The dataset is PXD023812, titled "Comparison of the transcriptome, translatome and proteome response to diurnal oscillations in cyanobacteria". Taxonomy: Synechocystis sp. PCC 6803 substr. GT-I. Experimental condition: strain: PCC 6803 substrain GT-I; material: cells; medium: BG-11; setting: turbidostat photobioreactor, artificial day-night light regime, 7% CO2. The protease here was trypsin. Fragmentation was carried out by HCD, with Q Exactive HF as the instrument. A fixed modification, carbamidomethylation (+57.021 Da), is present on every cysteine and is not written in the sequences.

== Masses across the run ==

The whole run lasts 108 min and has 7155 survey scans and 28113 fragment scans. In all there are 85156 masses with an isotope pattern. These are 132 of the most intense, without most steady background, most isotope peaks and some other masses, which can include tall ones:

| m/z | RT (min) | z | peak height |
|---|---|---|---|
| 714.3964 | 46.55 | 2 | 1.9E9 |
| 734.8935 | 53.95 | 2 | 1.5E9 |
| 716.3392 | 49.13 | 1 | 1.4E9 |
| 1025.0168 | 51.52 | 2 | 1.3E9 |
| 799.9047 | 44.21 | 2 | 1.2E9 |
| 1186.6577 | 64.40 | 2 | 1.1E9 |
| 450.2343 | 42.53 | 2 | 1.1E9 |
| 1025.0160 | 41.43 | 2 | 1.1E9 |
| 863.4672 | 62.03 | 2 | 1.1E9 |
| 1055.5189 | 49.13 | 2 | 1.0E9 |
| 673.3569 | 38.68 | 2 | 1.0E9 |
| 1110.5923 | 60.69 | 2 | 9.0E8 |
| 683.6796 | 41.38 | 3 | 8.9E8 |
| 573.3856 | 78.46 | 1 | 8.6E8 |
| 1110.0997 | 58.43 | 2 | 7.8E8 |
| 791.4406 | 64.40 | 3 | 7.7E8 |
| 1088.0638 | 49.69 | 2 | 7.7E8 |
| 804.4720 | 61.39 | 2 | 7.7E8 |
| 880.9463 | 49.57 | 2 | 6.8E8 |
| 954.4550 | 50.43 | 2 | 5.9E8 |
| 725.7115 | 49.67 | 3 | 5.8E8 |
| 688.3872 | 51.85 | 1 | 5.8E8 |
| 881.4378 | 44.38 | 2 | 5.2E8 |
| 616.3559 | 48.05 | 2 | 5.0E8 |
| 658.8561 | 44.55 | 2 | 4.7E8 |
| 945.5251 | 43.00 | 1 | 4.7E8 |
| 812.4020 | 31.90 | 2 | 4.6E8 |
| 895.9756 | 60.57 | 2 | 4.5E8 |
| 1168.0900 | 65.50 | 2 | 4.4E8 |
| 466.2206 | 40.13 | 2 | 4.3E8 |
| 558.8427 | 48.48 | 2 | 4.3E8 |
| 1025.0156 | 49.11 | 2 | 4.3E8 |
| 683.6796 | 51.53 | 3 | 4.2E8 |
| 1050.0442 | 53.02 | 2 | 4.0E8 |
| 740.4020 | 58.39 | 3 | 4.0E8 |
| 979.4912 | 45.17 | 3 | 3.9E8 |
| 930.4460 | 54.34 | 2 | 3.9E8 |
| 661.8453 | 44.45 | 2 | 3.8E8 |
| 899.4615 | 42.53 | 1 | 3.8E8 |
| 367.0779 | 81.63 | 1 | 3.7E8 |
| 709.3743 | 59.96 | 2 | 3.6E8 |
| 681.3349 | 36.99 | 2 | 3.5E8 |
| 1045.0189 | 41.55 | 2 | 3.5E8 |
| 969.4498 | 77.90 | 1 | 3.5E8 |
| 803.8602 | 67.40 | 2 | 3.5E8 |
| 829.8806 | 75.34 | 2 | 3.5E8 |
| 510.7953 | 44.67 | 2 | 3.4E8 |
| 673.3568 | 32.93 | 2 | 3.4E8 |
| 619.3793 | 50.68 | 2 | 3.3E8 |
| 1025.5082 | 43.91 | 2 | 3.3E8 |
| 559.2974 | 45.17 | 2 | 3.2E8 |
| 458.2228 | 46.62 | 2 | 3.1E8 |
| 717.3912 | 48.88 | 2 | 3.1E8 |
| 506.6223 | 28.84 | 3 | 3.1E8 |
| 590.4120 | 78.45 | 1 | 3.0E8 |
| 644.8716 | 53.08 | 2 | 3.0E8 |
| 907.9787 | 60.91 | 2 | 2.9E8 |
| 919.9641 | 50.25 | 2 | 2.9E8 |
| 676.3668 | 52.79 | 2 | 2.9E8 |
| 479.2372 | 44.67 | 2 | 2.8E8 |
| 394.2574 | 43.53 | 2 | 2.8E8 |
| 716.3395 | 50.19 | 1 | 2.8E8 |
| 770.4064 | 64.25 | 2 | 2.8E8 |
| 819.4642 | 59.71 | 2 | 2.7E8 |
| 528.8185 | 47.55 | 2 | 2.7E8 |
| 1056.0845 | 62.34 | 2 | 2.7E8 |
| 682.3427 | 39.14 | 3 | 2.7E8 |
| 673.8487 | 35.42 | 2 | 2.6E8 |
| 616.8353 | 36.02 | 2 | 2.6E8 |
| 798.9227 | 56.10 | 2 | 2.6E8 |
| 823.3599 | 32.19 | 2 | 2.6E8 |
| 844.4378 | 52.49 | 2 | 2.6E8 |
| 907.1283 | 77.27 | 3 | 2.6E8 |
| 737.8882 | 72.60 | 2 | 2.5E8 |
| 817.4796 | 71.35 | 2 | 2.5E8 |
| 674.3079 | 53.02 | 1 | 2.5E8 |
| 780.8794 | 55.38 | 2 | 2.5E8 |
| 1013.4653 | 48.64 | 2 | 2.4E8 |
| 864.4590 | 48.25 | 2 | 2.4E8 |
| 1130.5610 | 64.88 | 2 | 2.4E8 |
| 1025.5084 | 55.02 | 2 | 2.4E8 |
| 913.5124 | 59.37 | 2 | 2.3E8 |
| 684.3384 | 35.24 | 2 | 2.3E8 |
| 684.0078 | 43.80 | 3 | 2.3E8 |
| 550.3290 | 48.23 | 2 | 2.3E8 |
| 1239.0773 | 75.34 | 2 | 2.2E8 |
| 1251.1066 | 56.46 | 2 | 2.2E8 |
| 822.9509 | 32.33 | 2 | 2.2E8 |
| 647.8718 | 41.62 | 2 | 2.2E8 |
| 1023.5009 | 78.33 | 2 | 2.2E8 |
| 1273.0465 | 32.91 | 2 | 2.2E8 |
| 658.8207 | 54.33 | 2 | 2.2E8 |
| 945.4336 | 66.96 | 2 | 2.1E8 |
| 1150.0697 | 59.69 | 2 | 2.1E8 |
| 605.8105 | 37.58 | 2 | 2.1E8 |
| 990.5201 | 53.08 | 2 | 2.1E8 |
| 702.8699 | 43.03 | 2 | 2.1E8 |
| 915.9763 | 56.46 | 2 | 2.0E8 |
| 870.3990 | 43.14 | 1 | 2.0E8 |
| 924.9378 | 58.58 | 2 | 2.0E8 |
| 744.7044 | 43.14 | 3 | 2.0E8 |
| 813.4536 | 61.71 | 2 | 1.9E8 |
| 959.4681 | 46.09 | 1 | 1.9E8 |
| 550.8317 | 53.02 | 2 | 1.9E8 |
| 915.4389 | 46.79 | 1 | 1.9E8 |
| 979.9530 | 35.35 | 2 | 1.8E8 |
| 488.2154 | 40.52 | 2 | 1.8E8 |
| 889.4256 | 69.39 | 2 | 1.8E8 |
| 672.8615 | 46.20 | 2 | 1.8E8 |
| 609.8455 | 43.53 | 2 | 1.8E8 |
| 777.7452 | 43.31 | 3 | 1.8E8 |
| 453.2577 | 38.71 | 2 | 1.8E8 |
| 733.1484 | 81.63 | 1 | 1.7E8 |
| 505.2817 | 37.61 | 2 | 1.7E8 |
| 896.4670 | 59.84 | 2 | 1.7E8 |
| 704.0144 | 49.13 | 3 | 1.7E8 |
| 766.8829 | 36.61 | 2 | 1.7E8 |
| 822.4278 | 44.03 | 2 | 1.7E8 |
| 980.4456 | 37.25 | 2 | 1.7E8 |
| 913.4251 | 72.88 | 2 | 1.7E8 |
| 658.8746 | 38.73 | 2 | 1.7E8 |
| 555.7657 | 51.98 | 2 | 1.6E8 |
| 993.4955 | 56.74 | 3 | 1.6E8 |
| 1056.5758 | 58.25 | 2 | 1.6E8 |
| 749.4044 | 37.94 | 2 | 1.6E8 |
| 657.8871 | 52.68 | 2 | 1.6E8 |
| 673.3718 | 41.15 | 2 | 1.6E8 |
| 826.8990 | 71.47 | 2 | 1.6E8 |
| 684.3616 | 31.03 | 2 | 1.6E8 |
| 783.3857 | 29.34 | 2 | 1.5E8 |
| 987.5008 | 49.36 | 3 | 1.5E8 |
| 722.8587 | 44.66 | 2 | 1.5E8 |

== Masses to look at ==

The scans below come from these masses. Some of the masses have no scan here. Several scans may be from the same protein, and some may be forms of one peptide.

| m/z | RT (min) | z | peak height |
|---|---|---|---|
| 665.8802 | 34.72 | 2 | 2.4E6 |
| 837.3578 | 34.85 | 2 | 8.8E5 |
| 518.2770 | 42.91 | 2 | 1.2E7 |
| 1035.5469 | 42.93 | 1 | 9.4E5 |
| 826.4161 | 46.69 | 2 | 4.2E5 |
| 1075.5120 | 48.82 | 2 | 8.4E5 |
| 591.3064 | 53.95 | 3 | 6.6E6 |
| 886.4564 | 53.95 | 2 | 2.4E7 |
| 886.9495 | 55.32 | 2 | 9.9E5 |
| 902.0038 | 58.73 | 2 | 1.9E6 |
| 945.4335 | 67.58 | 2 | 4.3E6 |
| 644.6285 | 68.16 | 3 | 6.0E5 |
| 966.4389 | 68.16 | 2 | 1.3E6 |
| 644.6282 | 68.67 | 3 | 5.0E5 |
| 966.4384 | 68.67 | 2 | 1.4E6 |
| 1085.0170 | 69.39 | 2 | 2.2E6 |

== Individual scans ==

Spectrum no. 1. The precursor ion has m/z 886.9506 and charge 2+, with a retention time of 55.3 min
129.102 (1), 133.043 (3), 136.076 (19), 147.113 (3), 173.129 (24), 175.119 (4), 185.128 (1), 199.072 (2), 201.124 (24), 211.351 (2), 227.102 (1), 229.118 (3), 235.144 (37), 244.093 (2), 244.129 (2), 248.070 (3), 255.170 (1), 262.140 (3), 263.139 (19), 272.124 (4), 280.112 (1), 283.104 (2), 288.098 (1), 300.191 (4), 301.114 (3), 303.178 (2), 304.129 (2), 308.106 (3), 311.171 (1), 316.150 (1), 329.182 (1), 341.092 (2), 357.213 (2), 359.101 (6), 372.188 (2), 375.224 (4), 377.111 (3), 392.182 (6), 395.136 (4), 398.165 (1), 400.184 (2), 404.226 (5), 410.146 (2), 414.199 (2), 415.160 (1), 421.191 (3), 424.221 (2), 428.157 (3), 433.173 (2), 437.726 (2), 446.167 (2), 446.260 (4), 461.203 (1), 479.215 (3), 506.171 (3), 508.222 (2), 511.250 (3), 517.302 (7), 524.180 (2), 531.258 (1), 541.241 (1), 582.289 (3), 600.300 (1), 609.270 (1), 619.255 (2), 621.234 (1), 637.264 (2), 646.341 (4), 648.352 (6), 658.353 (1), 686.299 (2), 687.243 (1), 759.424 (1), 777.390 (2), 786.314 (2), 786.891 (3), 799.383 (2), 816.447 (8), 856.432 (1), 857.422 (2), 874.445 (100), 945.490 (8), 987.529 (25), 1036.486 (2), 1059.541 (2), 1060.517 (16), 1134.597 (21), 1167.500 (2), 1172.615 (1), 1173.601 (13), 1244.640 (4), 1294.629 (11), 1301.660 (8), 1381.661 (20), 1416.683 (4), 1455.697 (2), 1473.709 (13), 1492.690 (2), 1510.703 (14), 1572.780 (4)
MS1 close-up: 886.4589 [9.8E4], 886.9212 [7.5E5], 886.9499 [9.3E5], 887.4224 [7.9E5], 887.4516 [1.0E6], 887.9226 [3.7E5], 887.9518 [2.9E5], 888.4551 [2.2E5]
Identified fragments:
201.124: b2
173.129: a2
1060.517: y10
1173.601: y11
1473.709: y15
1301.660: y13
945.490: y9
816.447: y8
517.302: y5
646.341: y6
272.124: internal VGD
1572.780: y16
446.260: y4
375.224: y3
1244.640: y12
1416.683: y14
300.191: b3
262.140: y2
582.289: b7-H2O
301.114: internal GDGA
786.891: y16²⁺
147.113: y1
511.250: b6-H2O
244.129: y2-H2O
1455.697: y15-H2O
244.093: internal DGA
357.213: b4
759.424: y7
600.300: b7
129.102: y1-H2O
Match: SIVGDGALDEGLEAALN(deam)K
How sure: very high, 99%
Other contenders: none found
From: Uncharacterized protein slr1128 (slr1128, P72655)

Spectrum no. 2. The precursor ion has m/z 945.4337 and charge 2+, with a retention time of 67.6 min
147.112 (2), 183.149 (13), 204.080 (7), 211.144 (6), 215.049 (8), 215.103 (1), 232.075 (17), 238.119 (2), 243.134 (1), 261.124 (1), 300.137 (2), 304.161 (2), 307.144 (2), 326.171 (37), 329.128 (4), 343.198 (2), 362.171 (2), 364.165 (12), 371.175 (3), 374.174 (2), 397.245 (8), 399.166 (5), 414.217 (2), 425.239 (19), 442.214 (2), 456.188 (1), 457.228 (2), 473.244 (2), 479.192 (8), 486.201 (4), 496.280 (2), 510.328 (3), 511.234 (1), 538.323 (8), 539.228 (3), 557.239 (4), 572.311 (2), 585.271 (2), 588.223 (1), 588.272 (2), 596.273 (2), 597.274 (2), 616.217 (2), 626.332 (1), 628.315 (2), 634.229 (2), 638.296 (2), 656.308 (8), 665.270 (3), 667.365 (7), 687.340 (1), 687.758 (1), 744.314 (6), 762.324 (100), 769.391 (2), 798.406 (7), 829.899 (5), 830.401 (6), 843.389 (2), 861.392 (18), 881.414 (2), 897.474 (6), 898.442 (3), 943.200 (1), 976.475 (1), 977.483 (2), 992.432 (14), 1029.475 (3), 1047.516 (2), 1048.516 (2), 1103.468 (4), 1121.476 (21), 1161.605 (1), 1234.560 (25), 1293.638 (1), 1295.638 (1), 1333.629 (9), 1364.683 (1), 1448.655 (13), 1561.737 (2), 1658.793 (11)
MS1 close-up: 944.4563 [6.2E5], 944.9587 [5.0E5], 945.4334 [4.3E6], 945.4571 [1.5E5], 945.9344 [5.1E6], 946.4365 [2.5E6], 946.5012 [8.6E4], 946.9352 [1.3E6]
Identified fragments:
762.324: y6
326.171: internal PLD
1234.560: y10
1121.476: y9
425.239: internal PLDV
861.392: y7
232.075: b2
992.432: y8
183.149: internal PL-CO
1448.655: y12
364.165: y3
1658.793: y14
1333.629: y11
479.192: y4
656.308: b6
538.323: internal PLDVL
667.365: internal PLDVLE
204.080: a2
744.314: y6-H2O
211.144: internal PL
830.401: y14²⁺ M+1
399.166: internal PWD
829.899: y14²⁺
1103.468: y9-H2O
557.239: b5
486.201: internal CPLD
329.128: b3
371.175: internal CPL
1029.475: b9
665.270: y5
539.228: b5-H2O
898.442: b8
442.214: b4
616.217: internal PWDGC
473.244: internal VLEM
307.144: y2
147.112: y1
1561.737: y13
769.391: b7
628.315: a6
638.296: b6-H2O
414.217: a4
843.389: y7-H2O
374.174: internal LEM
457.228: internal DVLE
456.188: internal PWDG
243.134: internal LE
215.103: internal DV
Match: ACPLDVLEMVPWDGCK
How sure: very high, 99%
Other contenders: none found
From: Photosystem I iron-sulfur center (psaC, P32422)

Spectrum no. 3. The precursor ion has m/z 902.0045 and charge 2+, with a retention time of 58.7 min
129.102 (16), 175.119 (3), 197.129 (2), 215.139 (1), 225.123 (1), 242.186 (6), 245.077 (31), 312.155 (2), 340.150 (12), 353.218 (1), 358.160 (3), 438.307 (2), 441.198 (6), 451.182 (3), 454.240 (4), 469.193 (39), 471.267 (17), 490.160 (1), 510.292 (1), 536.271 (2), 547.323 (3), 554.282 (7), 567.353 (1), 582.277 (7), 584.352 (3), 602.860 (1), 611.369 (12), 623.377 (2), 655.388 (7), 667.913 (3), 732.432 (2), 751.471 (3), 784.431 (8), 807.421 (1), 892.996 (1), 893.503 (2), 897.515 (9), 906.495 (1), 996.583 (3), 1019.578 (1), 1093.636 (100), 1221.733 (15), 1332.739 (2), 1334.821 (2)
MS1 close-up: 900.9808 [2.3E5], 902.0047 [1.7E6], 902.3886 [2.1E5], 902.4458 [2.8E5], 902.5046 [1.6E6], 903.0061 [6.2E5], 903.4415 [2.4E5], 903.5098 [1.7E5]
Identified fragments:
1093.636: y10
469.193: b4
245.077: internal DE
471.267: y4
1221.733: y11
611.369: y11²⁺
340.150: b3
897.515: y8
784.431: y7
554.282: a5
655.388: y6
582.277: b5
242.186: internal IK
441.198: a4
454.240: y4-NH3
451.182: b4-H2O
996.583: y9
358.160: internal IDE
667.913: y12²⁺
175.119: y1
547.323: y10²⁺
584.352: y5
732.432: y13²⁺
1332.739: b12
623.377: internal PVLEAI
197.129: a2
893.503: p-H2O²⁺ M+1
438.307: internal IKPV
312.155: a3
1334.821: y12
807.421: b7
510.292: b9²⁺
906.495: b8
225.123: b2
892.996: p-H2O²⁺
602.860: y11-NH3²⁺
1019.578: b9
Match: (pyro)-QIDEIKPVLEAIPQAR
How sure: very high, 99%
Other contenders: none found
From: Slr0384 protein (slr0384, Q55598)

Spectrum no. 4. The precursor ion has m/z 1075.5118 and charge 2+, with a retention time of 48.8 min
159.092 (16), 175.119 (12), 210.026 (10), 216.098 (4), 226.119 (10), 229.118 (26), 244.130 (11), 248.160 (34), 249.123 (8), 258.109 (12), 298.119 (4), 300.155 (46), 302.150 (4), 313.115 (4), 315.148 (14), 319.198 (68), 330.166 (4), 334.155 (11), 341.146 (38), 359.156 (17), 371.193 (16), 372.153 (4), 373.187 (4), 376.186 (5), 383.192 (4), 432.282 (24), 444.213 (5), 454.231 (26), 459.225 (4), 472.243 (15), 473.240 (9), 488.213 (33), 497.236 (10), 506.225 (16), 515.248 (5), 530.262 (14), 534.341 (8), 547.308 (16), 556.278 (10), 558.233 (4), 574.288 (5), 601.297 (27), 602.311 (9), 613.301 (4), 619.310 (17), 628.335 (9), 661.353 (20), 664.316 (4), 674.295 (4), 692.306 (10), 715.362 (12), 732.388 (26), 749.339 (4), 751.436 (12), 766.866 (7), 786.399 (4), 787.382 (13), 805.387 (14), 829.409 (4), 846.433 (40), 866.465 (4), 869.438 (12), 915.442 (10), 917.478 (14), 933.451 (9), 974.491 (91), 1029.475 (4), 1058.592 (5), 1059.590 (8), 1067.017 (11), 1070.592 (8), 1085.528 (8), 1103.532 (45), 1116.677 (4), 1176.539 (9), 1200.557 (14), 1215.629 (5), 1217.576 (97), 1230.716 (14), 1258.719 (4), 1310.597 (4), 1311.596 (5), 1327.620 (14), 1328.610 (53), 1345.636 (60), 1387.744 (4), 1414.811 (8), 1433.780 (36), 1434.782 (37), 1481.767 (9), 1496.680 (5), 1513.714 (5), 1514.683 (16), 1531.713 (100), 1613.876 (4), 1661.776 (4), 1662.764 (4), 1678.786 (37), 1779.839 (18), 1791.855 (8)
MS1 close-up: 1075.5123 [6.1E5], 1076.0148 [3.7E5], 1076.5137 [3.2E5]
Identified fragments:
1531.713: y14
1217.576: y12
974.491: y10
319.198: y3
1345.636: y13
1328.610: y13-NH3
300.155: b3
1103.532: y11
846.433: y8
1678.786: y15
248.160: y2
601.297: b6-H2O
732.388: y7
229.118: b2
454.231: b5-H2O
432.282: y4
661.353: y6
1779.839: y16
619.310: b6
359.156: internal DAAT
547.308: y5
371.193: b4
159.092: imm W
1514.683: y14-NH3
472.243: b5
315.148: internal WQ
805.387: b7
1327.620: y13-H2O
1200.557: y12-NH3
917.478: y9
787.382: b7-H2O
258.109: internal DAA
715.362: y7-NH3
334.155: internal FW
244.130: internal AAT
226.119: internal AAT-H2O
915.442: b8-H2O
1176.539: b10
933.451: b8
249.123: internal TF
1085.528: y11-H2O
1513.714: y14-H2O
372.153: internal QNE
829.409: y8-NH3
664.316: y13-H2O²⁺
558.233: internal WQNE
1029.475: b9-H2O
Match: IDAATFWQNEGANANDIATK
How sure: very high, 99%
Other contenders: none found
From: Slr0144 protein (slr0144, P74443)

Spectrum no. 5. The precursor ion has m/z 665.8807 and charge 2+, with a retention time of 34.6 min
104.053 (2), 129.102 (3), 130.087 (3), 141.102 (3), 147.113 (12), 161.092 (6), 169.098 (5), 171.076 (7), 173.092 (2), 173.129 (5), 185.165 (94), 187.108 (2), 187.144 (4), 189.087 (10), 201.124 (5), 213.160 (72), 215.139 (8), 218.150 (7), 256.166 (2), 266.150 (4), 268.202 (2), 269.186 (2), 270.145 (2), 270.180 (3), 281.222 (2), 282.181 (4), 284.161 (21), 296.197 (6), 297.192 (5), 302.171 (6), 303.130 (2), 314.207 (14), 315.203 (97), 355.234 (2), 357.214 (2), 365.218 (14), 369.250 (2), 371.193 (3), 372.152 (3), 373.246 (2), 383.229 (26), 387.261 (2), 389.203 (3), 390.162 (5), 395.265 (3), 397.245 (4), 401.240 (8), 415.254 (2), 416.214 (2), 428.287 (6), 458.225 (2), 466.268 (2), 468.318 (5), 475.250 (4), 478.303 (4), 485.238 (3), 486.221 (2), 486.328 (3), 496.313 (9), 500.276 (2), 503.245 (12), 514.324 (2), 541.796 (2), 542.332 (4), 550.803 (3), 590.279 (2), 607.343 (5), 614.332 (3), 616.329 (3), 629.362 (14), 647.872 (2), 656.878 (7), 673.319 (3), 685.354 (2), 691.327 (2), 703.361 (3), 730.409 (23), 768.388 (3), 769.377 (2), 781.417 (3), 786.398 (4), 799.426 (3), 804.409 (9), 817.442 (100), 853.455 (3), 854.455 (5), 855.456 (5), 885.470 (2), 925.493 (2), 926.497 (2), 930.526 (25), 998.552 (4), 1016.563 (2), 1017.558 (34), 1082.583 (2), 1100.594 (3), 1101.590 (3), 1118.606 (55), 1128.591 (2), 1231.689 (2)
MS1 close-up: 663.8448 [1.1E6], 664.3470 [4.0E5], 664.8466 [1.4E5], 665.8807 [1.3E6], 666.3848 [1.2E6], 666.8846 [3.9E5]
Identified fragments:
817.442: y8
315.203: y3
185.165: a2
213.160: b2
1118.606: y11
1017.558: y10
383.229: b4-H2O
930.526: y9
730.409: y7
284.161: internal LTS-H2O
314.207: b3
629.362: y6
147.113: y1
189.087: internal TS
496.313: b5-H2O
401.240: b4
215.139: internal LT
171.076: internal TS-H2O
656.878: p-H2O²⁺
218.150: y2
302.171: internal LTS
296.197: b3-H2O
428.287: y4
161.092: internal TS-CO
607.343: y12-H2O²⁺
390.162: internal STSN
201.124: y2-NH3
169.098: internal PA
297.192: y3-H2O
542.332: y5
998.552: b10-H2O
282.181: internal IPA
187.144: internal LT-CO
129.102: y1-H2O
486.328: a5
799.426: y8-H2O
1101.590: y11-H2O M+1
389.203: internal TSIS
550.803: y11-H2O²⁺
1100.594: y11-H2O
130.087: y1-NH3
141.102: internal PA-CO
1016.563: b10
1231.689: y12
885.470: b9-H2O
514.324: b5
415.254: internal LTSI
303.130: internal TSN
416.214: internal TSNI
373.246: a4
500.276: y10-H2O²⁺
Match: VLTSISTSNIPAK
How sure: very high, 99%
Other contenders: none found
From: Slr0144 protein (slr0144, P74443)

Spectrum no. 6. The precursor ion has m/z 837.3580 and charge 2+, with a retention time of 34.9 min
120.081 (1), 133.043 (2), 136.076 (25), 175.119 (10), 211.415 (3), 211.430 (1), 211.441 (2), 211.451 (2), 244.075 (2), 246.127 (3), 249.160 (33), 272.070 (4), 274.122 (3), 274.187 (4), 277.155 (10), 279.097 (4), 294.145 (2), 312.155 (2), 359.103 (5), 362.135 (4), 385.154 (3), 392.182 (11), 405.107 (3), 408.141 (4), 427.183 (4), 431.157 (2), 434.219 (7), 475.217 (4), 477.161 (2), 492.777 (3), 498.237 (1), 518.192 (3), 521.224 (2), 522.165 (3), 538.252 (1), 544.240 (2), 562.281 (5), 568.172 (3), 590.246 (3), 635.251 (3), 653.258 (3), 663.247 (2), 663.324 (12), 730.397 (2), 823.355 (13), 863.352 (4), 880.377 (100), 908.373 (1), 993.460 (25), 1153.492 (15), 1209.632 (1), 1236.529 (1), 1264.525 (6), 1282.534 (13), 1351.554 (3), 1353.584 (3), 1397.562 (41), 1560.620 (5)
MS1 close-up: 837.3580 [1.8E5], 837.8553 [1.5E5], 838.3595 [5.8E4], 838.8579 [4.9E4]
Identified fragments:
880.377: y7
1397.562: y11
249.160: a2
993.460: y8
136.076: imm Y
1153.492: y9
823.355: y6
1282.534: y10
663.324: y5
392.182: b3
277.155: b2
175.119: y1
434.219: y3
1264.525: y10-H2O
562.281: y4
1560.620: y12
279.097: internal YD
863.352: y7-NH3
408.141: internal YDT(fo)
274.187: y2
405.107: internal DT(fo)C
518.192: internal DT(fo)CI
246.127: internal CI-CO
568.172: internal YDT(fo)C
274.122: internal CI
663.247: b5-H2O
521.224: b4
133.043: imm C(cam)
Match: IYDT(fo)CIGCTQCVR
How sure: high, 90%
Other contenders: none found
From: Photosystem I iron-sulfur center (psaC, P32422)

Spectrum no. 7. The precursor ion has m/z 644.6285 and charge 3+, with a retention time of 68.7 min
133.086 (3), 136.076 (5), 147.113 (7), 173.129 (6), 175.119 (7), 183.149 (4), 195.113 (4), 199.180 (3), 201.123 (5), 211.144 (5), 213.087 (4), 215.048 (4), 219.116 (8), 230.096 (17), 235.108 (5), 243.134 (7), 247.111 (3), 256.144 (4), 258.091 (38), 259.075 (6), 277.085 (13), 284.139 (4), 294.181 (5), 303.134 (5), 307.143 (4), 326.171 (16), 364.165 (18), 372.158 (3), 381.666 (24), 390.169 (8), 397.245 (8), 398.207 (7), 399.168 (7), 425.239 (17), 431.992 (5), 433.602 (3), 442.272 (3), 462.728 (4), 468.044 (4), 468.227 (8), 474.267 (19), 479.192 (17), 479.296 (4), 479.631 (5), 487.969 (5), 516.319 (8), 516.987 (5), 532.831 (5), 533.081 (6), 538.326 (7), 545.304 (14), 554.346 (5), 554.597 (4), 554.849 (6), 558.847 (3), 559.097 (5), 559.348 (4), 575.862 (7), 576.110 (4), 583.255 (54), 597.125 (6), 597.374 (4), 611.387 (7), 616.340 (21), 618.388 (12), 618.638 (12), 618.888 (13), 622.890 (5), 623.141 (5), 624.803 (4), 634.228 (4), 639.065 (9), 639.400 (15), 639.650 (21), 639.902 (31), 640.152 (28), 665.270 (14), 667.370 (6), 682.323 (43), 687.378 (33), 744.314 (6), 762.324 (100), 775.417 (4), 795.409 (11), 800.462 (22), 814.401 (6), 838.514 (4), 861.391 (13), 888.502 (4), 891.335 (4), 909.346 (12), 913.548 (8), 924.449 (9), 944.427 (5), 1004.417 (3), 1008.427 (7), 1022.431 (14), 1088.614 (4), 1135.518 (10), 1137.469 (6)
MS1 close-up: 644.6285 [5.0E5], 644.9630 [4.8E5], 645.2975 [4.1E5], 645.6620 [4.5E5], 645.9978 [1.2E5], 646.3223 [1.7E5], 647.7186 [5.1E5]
Against scan 2, the neutral mass is about 42.01 Da heavier. Recurring here: that scan's y1, y2, y3, y4, y5, y6 and y7.
Identified fragments:
762.324: y6
583.255: b5
682.323: b6
258.091: b2
381.666: y6²⁺
364.165: y3
479.192: y4
425.239: internal PLDV
230.096: a2
326.171: internal PLD
665.270: y5
861.391: y7
795.409: b7
924.449: b8
390.169: internal LEM(ox)
468.227: b4
538.326: internal PLDVL
1008.427: y8
147.113: y1
399.168: internal PWD
744.314: y6-H2O
667.370: internal PLDVLE
1137.469: y9
944.427: y8-CH4SO
307.143: y2
372.158: internal LEM(ox)-H2O
Match: (+26)-ACPLDVLEM(ox)VPWDGCK
How sure: high, 90%
Other contenders: none found
From: Photosystem I iron-sulfur center (psaC, P32422)

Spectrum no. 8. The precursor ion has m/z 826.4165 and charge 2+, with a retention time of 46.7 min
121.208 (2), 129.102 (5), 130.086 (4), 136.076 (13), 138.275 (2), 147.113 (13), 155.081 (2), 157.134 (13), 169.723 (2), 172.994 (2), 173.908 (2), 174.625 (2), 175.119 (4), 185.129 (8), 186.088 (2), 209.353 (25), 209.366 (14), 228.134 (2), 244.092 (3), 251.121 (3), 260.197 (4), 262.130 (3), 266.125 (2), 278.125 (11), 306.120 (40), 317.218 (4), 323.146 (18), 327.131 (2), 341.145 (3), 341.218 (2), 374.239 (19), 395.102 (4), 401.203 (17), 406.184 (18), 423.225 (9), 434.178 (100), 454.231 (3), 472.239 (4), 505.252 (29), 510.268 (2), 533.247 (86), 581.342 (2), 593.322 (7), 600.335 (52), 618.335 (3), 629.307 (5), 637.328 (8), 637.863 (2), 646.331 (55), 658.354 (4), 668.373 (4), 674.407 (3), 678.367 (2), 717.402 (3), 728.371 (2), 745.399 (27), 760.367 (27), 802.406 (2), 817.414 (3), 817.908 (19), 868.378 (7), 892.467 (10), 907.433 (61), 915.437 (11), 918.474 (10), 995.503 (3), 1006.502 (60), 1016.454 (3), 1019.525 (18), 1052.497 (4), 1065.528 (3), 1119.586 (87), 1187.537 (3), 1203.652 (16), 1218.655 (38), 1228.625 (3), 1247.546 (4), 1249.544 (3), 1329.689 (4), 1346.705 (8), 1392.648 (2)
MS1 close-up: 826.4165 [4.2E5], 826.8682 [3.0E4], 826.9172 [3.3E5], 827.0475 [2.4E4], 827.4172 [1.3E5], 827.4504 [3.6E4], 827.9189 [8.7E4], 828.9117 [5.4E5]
Identified fragments:
434.178: b4
1119.586: y10
533.247: b5
907.433: y8
1006.502: y9
646.331: b6
600.335: y6
306.120: b3
1218.655: y11
505.252: a5
745.399: b7
760.367: y7
374.239: y4
817.908: p-NH3²⁺
323.146: internal GHQ
406.184: a4
147.113: y1
278.125: a3
892.467: b8
1346.705: y12
129.102: y1-H2O
629.307: b6-NH3
1052.497: b9
260.197: y2
1329.689: y12-NH3
317.218: y3
130.086: y1-NH3
618.335: a6
717.402: a7
244.092: internal EGG
817.414: p-H2O²⁺
454.231: internal PEGGL
341.145: internal PEGG
728.371: b7-NH3
1392.648: b13
266.125: internal HQ
341.218: internal QVL
228.134: internal QV
Match: (pyro)-QGHQVLVFCPEGGLK
How sure: very high, 99%
Other contenders: none found
From: Slr0384 protein (slr0384, Q55598)

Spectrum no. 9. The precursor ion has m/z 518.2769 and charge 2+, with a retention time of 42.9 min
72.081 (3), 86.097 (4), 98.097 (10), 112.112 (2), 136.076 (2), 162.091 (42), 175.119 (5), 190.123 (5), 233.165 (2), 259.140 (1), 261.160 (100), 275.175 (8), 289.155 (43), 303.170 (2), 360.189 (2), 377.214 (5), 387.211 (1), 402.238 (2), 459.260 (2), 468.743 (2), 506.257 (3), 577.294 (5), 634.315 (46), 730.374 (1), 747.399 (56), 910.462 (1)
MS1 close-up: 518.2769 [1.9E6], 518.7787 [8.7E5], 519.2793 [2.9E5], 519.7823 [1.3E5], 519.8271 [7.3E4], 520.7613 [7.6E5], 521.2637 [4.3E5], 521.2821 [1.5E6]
Identified fragments:
261.160: a2
747.399: y7
634.315: y6
289.155: b2
98.097: a1
577.294: y5
175.119: y1
377.214: y3
86.097: imm L/I
506.257: y4
72.081: imm V
360.189: y3-NH3
402.238: b3
136.076: imm Y
459.260: b4
730.374: y7-NH3
259.140: y2-NH3
910.462: y8
Match: (+26)-VYLGAETTR
How sure: high, 85%
Other contenders: something unlisted, very low, 15%
From: Photosystem I iron-sulfur center (psaC, P32422)

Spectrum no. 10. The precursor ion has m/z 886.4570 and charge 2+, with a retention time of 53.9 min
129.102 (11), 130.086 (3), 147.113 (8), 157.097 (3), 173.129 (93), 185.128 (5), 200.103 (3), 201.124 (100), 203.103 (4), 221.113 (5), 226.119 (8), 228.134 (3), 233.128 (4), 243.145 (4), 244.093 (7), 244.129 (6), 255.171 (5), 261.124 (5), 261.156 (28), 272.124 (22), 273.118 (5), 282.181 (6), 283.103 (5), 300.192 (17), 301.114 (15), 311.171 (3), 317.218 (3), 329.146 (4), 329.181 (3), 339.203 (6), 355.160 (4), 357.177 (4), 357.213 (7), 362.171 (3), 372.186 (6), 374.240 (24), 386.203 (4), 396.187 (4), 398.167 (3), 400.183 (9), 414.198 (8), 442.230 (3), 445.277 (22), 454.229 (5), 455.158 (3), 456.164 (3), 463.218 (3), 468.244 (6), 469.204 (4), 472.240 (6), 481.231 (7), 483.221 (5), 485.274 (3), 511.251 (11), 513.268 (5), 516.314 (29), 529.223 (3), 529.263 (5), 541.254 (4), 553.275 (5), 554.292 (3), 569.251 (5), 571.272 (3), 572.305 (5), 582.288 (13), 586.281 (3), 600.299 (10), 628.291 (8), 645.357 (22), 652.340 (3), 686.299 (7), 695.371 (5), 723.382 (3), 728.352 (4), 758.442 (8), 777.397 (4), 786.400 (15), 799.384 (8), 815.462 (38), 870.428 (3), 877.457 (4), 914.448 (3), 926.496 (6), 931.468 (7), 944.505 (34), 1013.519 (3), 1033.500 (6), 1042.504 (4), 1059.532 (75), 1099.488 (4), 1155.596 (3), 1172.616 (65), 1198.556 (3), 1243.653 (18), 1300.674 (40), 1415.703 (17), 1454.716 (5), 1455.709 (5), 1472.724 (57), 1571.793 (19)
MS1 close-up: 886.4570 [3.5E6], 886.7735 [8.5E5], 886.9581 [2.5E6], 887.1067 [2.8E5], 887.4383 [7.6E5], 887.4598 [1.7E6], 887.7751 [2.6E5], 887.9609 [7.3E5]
Relative to scan 1, the neutral mass is about 0.99 Da lighter. The peaks in common include that scan's b2, b3, b4, b7 and y1. Moved by the same mass: scan 1's y2 to 261.156, y3 to 374.240, y4 to 445.277, y5 to 516.314, y6 to 645.357.
Identified fragments:
201.124: b2
173.129: a2
1059.532: y10
1172.616: y11
1472.724: y15
1300.674: y13
815.462: y8
944.505: y9
516.314: y5
261.156: y2
374.240: y3
272.124: internal VGD
445.277: y4
645.357: y6
1571.793: y16
1243.653: y12
300.192: b3
1415.703: y14
786.400: y16²⁺
301.114: internal GDGA
582.288: b7-H2O
129.102: y1-H2O
511.251: b6-H2O
600.299: b7
147.113: y1
758.442: y7
357.213: b4
244.093: internal DGA
926.496: y9-H2O
472.240: b5
244.129: y2-NH3
282.181: b3-H2O
339.203: b4-H2O
454.229: b5-H2O
572.305: a7
695.371: b8-H2O
529.263: b6
1455.709: y15-NH3
185.128: internal AL
1454.716: y15-H2O
777.397: y16-H2O²⁺
329.146: internal VGDG
1042.504: y10-NH3
357.177: internal DGAL
243.145: y2-H2O
728.352: y15-NH3²⁺
877.457: p-H2O²⁺
228.134: internal LN
1155.596: y11-NH3
157.097: internal VG
130.086: y1-NH3
Match: SIVGDGALDEGLEAALNK
How sure: very high, 99%
Other contenders: none found
From: Uncharacterized protein slr1128 (slr1128, P72655)

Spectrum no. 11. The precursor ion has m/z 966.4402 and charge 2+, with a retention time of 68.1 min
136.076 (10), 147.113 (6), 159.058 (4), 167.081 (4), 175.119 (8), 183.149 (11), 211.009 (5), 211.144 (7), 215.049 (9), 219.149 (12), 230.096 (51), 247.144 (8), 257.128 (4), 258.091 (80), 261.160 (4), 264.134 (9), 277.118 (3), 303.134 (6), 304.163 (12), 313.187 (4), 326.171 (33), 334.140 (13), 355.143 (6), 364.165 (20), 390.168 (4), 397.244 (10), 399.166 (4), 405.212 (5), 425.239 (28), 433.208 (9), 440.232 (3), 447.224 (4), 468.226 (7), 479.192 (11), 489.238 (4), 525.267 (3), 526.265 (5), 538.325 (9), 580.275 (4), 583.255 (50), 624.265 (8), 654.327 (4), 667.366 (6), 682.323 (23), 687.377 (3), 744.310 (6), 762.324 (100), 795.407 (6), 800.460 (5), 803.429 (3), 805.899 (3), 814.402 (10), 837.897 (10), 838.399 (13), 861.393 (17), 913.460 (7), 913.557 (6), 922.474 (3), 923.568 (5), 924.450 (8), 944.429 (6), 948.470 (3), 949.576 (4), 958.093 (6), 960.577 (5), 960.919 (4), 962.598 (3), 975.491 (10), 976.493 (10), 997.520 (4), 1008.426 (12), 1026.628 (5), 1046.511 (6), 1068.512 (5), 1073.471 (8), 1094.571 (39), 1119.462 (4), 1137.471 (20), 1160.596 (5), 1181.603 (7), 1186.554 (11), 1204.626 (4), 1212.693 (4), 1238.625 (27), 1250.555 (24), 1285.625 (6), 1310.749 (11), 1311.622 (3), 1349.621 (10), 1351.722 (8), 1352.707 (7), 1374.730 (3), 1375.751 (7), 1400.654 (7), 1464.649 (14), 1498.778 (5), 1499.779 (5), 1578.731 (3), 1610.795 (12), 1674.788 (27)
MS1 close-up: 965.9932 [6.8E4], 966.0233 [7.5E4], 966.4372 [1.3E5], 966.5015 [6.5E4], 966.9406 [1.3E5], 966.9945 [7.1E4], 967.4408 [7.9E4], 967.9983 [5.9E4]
Same neutral mass as scan 7, at another charge. The peaks in common include scan 7's b8, y1, y3, y4, y6, y7, y8 and y9.
Identified fragments:
762.324: y6
258.091: b2
230.096: a2
583.255: b5
326.171: internal PLD
425.239: internal PLDV
1674.788: y14
1250.555: y10
682.323: b6
1137.471: y9
364.165: y3
861.393: y7
1464.649: y12
838.399: y14²⁺ M+1
1008.426: y8
1610.795: y14-CH4SO
479.192: y4
1186.554: y10-CH4SO
183.149: internal PL-CO
837.897: y14²⁺
1349.621: y11
538.325: internal PLDVL
1073.471: y9-CH4SO
924.450: b8
211.144: internal PL
468.226: b4
1400.654: y12-CH4SO
147.113: y1
795.407: b7
667.366: internal PLDVLE
355.143: b3
1285.625: y11-CH4SO
944.429: y8-CH4SO
744.310: y6-H2O
489.238: internal VLEM(ox)
654.327: a6
390.168: internal LEM(ox)
1119.462: y9-H2O
399.166: internal PWD
440.232: a4
805.899: y14-CH4SO²⁺
Match: (+26)-ACPLDVLEM(ox)VPWDGCK
How sure: high, 90%
Other contenders: none found
From: Photosystem I iron-sulfur center (psaC, P32422)

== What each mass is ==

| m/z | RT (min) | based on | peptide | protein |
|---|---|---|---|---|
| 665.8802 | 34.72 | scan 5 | VLTSISTSNIPAK | Slr0144 protein (P74443) |
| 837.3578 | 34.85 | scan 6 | IYDT(fo)CIGCTQCVR | psaC |
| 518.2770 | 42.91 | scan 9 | (+26)-VYLGAETTR | psaC |
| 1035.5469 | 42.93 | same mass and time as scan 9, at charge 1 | (+26)-VYLGAETTR | psaC |
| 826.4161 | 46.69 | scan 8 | (pyro)-QGHQVLVFCPEGGLK | Slr0384 protein (Q55598) |
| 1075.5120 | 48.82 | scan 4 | IDAATFWQNEGANANDIATK | Slr0144 protein (P74443) |
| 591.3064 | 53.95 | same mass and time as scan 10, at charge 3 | SIVGDGALDEGLEAALNK | slr1128 |
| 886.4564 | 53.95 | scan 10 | SIVGDGALDEGLEAALNK | slr1128 |
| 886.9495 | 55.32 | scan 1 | SIVGDGALDEGLEAALN(deam)K | slr1128 |
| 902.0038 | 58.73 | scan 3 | (pyro)-QIDEIKPVLEAIPQAR | Slr0384 protein (Q55598) |
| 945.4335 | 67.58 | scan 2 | ACPLDVLEMVPWDGCK | psaC |
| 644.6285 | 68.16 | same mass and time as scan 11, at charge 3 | (+26)-ACPLDVLEM(ox)VPWDGCK | psaC |
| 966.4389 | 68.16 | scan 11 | (+26)-ACPLDVLEM(ox)VPWDGCK | psaC |
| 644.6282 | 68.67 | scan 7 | (+26)-ACPLDVLEM(ox)VPWDGCK | psaC |
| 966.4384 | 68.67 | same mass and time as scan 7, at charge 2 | (+26)-ACPLDVLEM(ox)VPWDGCK | psaC |
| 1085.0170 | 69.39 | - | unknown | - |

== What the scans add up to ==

- Scans 2, 6, 7, 9 and 11: 3 peptides of Photosystem I iron-sulfur center (psaC, P32422). These scans cover residues 7-35 and 67-75 of its 81 residues.
- Scans 3 and 8: 2 peptides of Slr0384 protein (slr0384, Q55598). These scans cover residues 62-76 and 244-259 of its 409 residues.
- Scans 4 and 5: 2 peptides of Slr0144 protein (slr0144, P74443). These scans cover residues 21-33 and 235-254 of its 262 residues.